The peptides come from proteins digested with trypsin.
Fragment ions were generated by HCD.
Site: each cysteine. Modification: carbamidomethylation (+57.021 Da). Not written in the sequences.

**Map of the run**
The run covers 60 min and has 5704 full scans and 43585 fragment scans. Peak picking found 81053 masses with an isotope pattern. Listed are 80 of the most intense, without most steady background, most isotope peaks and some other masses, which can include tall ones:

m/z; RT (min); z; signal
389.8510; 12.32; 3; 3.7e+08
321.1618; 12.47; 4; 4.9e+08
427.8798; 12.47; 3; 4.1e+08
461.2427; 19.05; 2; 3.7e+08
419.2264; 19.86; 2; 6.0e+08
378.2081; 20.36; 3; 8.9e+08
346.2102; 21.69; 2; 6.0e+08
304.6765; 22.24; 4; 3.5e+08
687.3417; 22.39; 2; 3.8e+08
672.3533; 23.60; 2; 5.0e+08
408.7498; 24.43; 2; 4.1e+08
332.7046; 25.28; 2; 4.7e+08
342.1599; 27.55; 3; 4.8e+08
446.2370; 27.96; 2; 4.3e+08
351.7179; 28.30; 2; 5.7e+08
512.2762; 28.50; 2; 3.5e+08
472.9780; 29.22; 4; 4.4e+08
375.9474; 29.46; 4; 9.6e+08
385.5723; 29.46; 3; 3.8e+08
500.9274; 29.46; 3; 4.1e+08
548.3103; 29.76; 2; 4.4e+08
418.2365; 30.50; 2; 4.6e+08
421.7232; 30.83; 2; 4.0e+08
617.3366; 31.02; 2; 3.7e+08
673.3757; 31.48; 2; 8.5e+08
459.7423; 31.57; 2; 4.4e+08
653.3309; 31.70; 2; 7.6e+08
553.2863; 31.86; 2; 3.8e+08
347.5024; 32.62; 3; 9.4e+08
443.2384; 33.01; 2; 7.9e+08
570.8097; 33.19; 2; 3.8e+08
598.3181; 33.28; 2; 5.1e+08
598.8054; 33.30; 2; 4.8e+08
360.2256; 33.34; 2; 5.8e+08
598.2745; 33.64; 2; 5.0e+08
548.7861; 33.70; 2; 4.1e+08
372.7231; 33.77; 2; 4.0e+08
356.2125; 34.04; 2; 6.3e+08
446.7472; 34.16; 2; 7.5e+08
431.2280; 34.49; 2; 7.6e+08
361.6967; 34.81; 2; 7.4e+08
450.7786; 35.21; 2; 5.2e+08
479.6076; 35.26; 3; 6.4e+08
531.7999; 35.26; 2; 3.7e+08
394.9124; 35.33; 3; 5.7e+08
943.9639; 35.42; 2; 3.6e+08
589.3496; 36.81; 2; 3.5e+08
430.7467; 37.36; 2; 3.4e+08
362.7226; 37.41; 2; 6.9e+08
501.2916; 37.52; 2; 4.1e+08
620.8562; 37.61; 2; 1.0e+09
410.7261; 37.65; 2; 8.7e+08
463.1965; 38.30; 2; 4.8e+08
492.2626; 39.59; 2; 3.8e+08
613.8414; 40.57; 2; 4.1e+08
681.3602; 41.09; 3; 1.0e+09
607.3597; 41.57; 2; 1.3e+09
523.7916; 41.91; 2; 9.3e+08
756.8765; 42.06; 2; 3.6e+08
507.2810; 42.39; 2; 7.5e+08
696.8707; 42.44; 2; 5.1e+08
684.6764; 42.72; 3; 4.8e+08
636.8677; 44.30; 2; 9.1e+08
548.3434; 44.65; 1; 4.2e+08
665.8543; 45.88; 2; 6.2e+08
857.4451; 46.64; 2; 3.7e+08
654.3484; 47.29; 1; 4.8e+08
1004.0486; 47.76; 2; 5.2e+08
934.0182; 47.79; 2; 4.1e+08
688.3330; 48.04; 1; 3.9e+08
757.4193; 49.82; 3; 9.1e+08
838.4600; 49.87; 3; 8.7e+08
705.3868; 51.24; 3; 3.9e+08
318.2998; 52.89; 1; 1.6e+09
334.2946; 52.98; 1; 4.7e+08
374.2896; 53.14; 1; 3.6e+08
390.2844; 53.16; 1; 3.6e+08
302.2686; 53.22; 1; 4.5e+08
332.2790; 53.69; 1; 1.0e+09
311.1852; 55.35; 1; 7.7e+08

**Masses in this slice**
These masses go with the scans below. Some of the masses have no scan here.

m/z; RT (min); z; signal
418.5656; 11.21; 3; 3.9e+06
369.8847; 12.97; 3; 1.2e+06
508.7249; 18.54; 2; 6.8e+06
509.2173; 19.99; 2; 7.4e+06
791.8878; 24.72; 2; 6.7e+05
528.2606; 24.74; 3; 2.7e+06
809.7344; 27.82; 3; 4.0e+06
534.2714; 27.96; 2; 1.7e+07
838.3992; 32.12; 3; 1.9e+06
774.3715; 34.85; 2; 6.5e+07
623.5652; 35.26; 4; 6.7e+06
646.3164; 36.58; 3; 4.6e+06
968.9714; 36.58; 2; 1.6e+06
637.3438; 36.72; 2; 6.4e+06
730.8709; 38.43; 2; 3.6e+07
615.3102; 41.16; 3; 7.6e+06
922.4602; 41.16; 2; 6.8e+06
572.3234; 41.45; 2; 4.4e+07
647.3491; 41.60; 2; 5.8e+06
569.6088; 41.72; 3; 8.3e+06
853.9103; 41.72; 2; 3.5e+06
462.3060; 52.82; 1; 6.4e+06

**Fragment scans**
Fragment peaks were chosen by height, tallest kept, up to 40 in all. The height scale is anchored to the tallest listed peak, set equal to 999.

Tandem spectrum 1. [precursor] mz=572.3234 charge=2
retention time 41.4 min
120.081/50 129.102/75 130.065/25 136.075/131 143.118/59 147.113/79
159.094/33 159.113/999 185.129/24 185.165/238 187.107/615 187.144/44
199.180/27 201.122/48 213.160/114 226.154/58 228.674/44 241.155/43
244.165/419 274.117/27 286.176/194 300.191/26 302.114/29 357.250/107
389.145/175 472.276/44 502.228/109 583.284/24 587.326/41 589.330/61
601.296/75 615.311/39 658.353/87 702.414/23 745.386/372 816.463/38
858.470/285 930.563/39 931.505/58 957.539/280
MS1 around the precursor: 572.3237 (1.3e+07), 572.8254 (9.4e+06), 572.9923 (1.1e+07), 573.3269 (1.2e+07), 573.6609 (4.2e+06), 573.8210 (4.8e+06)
Candidates: {"SVVLSWDLPK": 0.99}
Matched peaks:
a2	159.113
b2	187.107
y2	244.165
y6	745.386
y7	858.470
y8	957.539
internal VL-CO	185.165
b3	286.176
internal SWD	389.145
internal VL	213.160
internal LSWD	502.228
y3	357.250
y5	658.353
y1	147.113
y1-H2O	129.102
y2-H2O	226.154
internal LS	201.122
y4	472.276
Imm-W	159.094
internal WD	302.114
internal SW	274.117
internal VLS	300.191

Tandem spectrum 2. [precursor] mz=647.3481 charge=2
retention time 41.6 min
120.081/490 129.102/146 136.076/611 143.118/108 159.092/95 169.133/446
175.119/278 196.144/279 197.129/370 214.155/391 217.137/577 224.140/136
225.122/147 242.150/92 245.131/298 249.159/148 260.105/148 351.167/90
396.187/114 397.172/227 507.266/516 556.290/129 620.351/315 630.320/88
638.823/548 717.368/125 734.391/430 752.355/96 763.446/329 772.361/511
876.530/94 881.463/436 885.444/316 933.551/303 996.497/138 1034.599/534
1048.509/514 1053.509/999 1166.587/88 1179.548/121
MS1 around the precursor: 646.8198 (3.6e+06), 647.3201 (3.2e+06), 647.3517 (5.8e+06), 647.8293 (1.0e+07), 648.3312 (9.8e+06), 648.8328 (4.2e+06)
Candidates: {"VCTGINFITLR": 0.80, "something else": 0.20}
Matched peaks:
y9	1034.599
Imm-F	120.081
y6	763.446
y8	933.551
y1	175.119
b2	260.105
y7	876.530

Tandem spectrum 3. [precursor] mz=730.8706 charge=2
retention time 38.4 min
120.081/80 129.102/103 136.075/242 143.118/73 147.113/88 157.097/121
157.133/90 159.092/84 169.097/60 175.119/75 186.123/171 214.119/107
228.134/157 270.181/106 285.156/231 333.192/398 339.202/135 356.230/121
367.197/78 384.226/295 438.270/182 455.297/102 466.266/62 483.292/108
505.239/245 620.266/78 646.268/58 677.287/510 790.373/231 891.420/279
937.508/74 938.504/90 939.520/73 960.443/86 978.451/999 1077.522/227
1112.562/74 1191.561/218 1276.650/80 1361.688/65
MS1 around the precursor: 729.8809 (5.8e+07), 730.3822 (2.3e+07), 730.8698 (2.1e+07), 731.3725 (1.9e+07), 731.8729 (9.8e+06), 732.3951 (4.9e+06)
Candidates: {"VGLNVSTIGDGDWK": 0.99}
Matched peaks:
y9	978.451
y6	677.287
y2	333.192
b4	384.226
y8	891.420
y4	505.239
internal GLN	285.156
y7	790.373
y10	1077.522
y11	1191.561
internal NV-CO	186.123
internal LN	228.134
a4	356.230
b2	157.097
b5	483.292
internal NV	214.119
b3	270.181
a2	129.102
a5	455.297
y1	147.113
y9-H2O	960.443
Imm-W	159.092
b4-NH3	367.197
y5	620.266
b5-NH3	466.266

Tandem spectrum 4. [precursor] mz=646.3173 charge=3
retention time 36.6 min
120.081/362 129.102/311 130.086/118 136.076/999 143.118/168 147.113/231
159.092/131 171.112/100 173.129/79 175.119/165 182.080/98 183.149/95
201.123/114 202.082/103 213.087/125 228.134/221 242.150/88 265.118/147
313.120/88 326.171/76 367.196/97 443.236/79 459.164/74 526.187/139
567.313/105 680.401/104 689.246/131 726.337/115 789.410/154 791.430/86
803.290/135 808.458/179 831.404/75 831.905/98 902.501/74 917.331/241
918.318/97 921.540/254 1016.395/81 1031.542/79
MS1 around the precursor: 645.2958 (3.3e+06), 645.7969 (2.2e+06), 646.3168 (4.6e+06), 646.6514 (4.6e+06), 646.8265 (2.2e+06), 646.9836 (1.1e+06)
Candidates: {"HSDEGYNNVIQITVGYK": 0.99}
Matched peaks:
Imm-Y	136.076
y1-H2O	129.102
y8	921.540
b8	917.331
y1	147.113
y7	808.458
b5	526.187
b7	803.290
b6	689.246
y1-NH3	130.086
internal TV	201.123
y5	567.313
y6	680.401
y3	367.196
internal IQ	242.150
y7-NH3	791.430
b9	1016.395
internal TV-CO	173.129
b8++	459.164

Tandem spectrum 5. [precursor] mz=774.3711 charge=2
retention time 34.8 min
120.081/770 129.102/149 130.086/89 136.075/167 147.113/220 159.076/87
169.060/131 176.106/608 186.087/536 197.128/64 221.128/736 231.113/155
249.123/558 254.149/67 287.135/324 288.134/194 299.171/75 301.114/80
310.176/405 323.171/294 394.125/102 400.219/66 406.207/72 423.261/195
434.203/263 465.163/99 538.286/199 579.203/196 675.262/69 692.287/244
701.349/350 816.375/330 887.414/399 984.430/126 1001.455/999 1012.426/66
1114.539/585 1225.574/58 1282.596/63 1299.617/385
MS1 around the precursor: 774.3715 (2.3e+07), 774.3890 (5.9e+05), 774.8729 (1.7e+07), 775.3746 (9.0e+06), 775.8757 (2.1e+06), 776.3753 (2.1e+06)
Candidates: {"FTGQINADYDIYK": 0.99}
Matched peaks:
y8	1001.455
Imm-F	120.081
a2	221.128
y9	1114.539
b2	249.123
internal GQ	186.087
y2	310.176
y7	887.414
y11	1299.617
y5	701.349
y6	816.375
internal TGQ	287.135
b4	434.203
y1	147.113
y4	538.286
y3	423.261
b3-H2O	288.134
Imm-Y	136.075
b2-H2O	231.113
y1-H2O	129.102
y8-NH3	984.430
internal DYD	394.125
internal ADYD	465.163
y1-NH3	130.086
internal TG	159.076
internal NAD	301.114
internal GQI	299.171
a4	406.207
internal TGQI	400.219
y11-NH3	1282.596
y10-NH3	1225.574

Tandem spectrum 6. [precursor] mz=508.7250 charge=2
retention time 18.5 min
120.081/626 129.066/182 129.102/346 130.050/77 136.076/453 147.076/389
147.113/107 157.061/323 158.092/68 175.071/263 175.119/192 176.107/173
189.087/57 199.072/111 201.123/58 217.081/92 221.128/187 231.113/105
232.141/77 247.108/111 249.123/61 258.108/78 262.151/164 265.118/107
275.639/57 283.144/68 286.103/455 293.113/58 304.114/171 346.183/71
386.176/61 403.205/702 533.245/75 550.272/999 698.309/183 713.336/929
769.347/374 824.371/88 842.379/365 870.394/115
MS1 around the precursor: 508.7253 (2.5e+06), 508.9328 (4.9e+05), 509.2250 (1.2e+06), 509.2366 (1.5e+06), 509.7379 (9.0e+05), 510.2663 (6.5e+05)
Candidates: {"SSEYFGNGR": 0.99}
Matched peaks:
y5	550.272
y6	713.336
y4	403.205
Imm-F	120.081
b3-H2O	286.103
Imm-Y	136.076
a2	147.076
y7	842.379
b2-H2O	157.061
b2	175.071
y1	175.119
b3	304.114
internal SE-H2O	199.072
internal EY-CO	265.118
internal SE	217.081
y7-H2O	824.371
y2	232.141
y5-NH3	533.245
y3	346.183
y1-NH3	158.092
y4-NH3	386.176
internal EY	293.113
internal SE-CO	189.087
y5++	275.639

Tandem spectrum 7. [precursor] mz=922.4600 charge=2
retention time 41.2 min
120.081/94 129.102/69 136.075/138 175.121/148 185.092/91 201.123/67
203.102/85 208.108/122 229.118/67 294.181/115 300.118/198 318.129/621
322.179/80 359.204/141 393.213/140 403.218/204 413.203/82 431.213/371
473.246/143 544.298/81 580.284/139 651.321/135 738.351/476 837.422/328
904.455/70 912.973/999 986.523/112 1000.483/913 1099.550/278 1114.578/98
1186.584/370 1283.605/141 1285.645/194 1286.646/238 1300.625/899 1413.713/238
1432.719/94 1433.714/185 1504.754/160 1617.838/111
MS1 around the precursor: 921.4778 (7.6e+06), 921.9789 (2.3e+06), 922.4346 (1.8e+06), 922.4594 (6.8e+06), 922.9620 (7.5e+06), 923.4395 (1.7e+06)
Candidates: {"TTDLINSVYVSAGSNFR": 0.99}
Matched peaks:
y9	1000.483
y12	1300.625
b3	318.129
y7	738.351
b4	431.213
y11	1186.584
y8	837.422
y10	1099.550
y13	1413.713
a4	403.218
b3-H2O	300.118
y1	175.121
y12-NH3	1283.605
y5	580.284
Imm-Y	136.075
y6	651.321
Imm-F	120.081
b2-H2O	185.092
b2	203.102
b4-H2O	413.203
b5	544.298
internal DL	229.118
internal DL-CO	201.123

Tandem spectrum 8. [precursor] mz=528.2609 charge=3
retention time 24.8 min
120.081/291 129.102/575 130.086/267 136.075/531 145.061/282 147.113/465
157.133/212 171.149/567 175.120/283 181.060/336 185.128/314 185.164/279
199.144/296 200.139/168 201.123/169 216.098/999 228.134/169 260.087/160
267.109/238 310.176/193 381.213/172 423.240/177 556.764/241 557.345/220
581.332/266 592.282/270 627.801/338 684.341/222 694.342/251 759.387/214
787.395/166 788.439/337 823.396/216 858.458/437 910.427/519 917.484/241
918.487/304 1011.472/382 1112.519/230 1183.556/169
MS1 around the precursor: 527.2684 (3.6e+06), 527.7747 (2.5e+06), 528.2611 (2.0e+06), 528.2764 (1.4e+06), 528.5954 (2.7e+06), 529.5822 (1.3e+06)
Candidates: {"SQLAATTSEFDREK": 0.99}
Matched peaks:
b2	216.098
y1-H2O	129.102
y7	910.427
y1	147.113
y8	1011.472
y11++	627.801
Imm-F	120.081
y10++	592.282
y1-NH3	130.086
y9++	556.764
y9	1112.519
y12++	684.341
y6	823.396
y10	1183.556

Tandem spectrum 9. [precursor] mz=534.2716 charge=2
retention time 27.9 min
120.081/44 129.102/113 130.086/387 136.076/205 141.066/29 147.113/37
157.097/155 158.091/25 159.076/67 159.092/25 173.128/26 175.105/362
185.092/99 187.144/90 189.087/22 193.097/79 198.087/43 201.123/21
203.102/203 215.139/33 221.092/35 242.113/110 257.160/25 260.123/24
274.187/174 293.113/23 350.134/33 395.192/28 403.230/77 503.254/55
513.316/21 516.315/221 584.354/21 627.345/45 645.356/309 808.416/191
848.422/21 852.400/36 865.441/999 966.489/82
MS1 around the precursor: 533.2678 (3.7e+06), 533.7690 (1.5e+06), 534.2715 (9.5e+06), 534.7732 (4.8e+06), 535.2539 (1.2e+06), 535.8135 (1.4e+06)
Candidates: {"TTGYELEVR": 0.99}
Matched peaks:
y7	865.441
a2	175.105
y5	645.356
y4	516.315
Imm-Y	136.076
b2	203.102
y6	808.416
y2	274.187
b3-H2O	242.113
b2-H2O	185.092
y8	966.489
internal GY-CO	193.097
y3	403.230
internal TG	159.076
y5-H2O	627.345
internal GY	221.092
internal GYE	350.134
internal TG-H2O	141.066
y2-NH3	257.160
y1-NH3	158.091
b3	260.123
internal YE	293.113
y7-NH3	848.422

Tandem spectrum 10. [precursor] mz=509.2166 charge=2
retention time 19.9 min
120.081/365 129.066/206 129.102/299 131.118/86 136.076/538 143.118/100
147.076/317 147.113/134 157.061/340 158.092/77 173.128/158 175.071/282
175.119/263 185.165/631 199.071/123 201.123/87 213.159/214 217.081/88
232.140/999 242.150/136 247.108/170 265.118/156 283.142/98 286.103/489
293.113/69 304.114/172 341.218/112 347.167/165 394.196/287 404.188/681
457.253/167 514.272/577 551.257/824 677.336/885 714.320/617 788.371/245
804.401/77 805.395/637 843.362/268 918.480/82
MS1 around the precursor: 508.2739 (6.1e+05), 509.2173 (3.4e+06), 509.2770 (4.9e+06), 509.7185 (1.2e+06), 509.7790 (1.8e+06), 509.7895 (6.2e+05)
Compared with scan 6, the neutral mass is about 0.98 Da heavier. Recurring here: that scan's b2, b3, y1 and y2. Shifted by that mass: that scan's y3 to 347.167, y4 to 404.188, y5 to 551.257, y6 to 714.320, y7 to 843.362.
Candidates: {"SSEYFGN[Deamidated]GR": 0.99}
Matched peaks:
y2	232.140
y5	551.257
y4	404.188
y6	714.320
Imm-Y	136.076
b3-H2O	286.103
Imm-F	120.081
b2-H2O	157.061
a2	147.076
b2	175.071
y7	843.362
y1	175.119
b3	304.114
y3	347.167
internal EY-CO	265.118
internal SE-H2O	199.071
internal SE	217.081
y1-NH3	158.092
internal EY	293.113

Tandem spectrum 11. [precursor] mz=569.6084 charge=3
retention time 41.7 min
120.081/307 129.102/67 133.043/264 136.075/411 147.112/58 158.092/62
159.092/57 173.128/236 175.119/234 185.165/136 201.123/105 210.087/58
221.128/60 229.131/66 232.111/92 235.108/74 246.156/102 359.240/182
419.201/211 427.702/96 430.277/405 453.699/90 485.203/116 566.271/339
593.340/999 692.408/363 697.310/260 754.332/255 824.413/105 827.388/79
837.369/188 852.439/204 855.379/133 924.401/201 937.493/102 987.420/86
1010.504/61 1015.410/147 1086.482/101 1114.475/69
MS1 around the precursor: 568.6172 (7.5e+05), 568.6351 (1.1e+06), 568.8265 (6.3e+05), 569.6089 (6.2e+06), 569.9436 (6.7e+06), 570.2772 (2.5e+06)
Candidates: {"RFDFMGTCVYALAR": 0.99}
Matched peaks:
y5	593.340
Imm-Y	136.075
y4	430.277
y6	692.408
b4	566.271
Imm-F	120.081
Imm-C(cam)	133.043
b5	697.310
b6	754.332
y1	175.119
b3	419.201
y7	852.439
b7-H2O	837.369
y3	359.240
b8	1015.410
b7	855.379
y2	246.156
a9	1086.482
a8	987.420
a7	827.388
internal YA	235.108
b9	1114.475
y2-NH3	229.131
y1-NH3	158.092
y9	1010.504

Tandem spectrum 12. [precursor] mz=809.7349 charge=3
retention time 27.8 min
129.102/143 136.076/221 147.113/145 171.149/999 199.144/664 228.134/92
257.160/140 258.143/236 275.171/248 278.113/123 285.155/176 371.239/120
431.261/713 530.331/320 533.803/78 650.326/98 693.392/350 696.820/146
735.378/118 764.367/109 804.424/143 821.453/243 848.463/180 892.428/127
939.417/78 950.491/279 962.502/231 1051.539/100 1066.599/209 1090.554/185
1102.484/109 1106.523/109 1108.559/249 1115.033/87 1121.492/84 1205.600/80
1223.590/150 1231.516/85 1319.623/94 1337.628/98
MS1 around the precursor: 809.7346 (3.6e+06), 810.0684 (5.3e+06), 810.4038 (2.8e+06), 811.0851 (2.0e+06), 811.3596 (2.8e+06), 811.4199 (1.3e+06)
Candidates: {"VVVGEHNLNQNDGTEQYVGVQK": 0.99}
Matched peaks:
a2	171.149
y4	431.261
b2	199.144
y6	693.392
y5	530.331
y8	950.491
y10	1108.559
y2	275.171
y7	821.453
y2-NH3	258.143
b9	962.502
Imm-Y	136.076
b10	1090.554
b8	848.463
internal GVQ	285.155
y11	1223.590
y1	147.113
y1-H2O	129.102
y7-NH3	804.424
y2-H2O	257.160
b7	735.378
y20-NH3++	1106.523
y9	1051.539
y12	1337.628
b12	1319.623
internal NL	228.134
y20++	1115.033

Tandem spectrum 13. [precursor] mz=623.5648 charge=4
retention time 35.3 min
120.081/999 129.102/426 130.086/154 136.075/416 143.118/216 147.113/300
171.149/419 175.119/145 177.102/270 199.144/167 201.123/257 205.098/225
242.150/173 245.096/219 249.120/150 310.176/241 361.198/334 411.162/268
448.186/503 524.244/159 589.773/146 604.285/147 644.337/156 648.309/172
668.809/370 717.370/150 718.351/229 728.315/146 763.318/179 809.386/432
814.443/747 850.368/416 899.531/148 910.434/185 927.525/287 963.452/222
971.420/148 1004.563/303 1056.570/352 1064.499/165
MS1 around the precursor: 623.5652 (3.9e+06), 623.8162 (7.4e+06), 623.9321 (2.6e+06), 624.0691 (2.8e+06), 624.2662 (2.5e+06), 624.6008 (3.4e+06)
Candidates: {"VSDRVSLGLEVSANTLSDHYNSK": 0.99}
Matched peaks:
b8	814.443
y1-H2O	129.102
Imm-Y	136.075
y7	850.368
y12++	668.809
b10	1056.570
y1	147.113
b9	927.525
y8	963.452
y5	648.309
y9	1064.499
y9-NH3++	524.244
b6	644.337
y1-NH3	130.086
a9	899.531
y10++	589.773

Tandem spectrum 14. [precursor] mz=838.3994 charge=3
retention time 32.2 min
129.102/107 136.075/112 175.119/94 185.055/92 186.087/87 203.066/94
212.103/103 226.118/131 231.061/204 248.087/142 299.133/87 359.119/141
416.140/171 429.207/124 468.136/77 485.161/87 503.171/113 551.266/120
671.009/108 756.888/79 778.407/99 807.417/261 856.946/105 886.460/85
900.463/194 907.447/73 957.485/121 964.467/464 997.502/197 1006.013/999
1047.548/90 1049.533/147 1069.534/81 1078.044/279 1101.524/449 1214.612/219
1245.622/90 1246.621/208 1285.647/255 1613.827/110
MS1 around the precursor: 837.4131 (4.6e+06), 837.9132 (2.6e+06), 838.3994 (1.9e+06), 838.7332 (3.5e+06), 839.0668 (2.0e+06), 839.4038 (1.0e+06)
Candidates: {"DDQGSPNSVTNLALHGEQATTTTR": 0.99}
Matched peaks:
y19++	1006.013
y9	964.467
y10	1101.524
y21++	1078.044
y15++	807.417
y12	1285.647
y11	1214.612
b2	231.061
y19-NH3++	997.502
y17++	900.463
b4	416.140
y20++	1049.533
b3	359.119
y18++	957.485
y10++	551.266
b5	503.171
y15	1613.827
y16++	856.946
internal PN	212.103
y7	778.407
a2	203.066
y1	175.119
internal QG	186.087
internal SPN	299.133
b5-H2O	485.161
y21-NH3++	1069.534
y14++	756.888
y8	907.447

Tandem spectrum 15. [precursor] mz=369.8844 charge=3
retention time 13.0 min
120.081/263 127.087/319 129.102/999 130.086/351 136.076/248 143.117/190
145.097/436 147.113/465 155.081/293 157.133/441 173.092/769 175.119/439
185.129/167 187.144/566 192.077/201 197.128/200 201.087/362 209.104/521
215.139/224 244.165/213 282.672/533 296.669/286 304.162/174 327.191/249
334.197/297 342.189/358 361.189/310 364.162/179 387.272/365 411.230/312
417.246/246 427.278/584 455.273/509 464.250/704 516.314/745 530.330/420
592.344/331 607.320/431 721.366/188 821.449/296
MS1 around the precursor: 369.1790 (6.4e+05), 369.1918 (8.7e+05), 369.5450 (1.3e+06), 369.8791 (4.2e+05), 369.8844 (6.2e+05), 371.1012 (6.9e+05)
Candidates: {"RGQLHEVIR": 0.99}
Matched peaks:
y4	516.314
a4	427.278
b4	455.273
y1	175.119
y3	387.272
b3	342.189
b6++	361.189
b5++	296.669
y5++	327.191

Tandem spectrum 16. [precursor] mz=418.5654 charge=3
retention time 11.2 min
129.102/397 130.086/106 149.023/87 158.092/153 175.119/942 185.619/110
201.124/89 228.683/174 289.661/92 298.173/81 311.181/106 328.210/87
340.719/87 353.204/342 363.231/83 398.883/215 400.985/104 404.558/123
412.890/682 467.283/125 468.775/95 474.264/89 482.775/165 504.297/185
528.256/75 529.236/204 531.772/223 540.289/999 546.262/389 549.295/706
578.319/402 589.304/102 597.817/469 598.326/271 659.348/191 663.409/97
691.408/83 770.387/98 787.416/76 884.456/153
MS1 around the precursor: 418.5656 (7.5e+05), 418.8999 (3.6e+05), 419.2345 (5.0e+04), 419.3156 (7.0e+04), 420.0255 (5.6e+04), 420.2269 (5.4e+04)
Candidates: {"RGRPQLQQDR": 0.99}
Matched peaks:
b9++	540.289
y1	175.119
y9++	549.295
precursor-NH3+++	412.890
b5-NH3	578.319
y4	546.262
b3-NH3	353.204
b9-NH3++	531.772
y4-NH3	529.236
y5	659.348
b8++	482.775
y1-NH3	158.092
y7	884.456
b4	467.283
b3++	185.619
internal GRP	311.181
b5-NH3++	289.661
b8-NH3++	474.264
b5++	298.173
y4-H2O	528.256

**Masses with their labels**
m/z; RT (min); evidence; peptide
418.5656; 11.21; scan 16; RGRPQLQQDR
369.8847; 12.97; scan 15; RGQLHEVIR
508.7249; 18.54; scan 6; SSEYFGNGR
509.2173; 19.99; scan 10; SSEYFGN[Deamidated]GR
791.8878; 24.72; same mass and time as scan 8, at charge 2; SQLAATTSEFDREK
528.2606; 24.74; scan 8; SQLAATTSEFDREK
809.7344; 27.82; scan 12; VVVGEHNLNQNDGTEQYVGVQK
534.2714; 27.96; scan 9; TTGYELEVR
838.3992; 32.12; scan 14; DDQGSPNSVTNLALHGEQATTTTR
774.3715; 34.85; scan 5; FTGQINADYDIYK
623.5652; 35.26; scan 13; VSDRVSLGLEVSANTLSDHYNSK
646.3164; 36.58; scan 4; HSDEGYNNVIQITVGYK
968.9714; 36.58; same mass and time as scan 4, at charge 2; HSDEGYNNVIQITVGYK
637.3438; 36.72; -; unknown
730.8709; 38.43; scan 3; VGLNVSTIGDGDWK
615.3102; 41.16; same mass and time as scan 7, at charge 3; TTDLINSVYVSAGSNFR
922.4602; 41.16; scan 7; TTDLINSVYVSAGSNFR
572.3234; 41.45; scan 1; SVVLSWDLPK
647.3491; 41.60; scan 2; VCTGINFITLR (uncertain)
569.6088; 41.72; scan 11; RFDFMGTCVYALAR
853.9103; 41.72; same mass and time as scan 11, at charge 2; RFDFMGTCVYALAR
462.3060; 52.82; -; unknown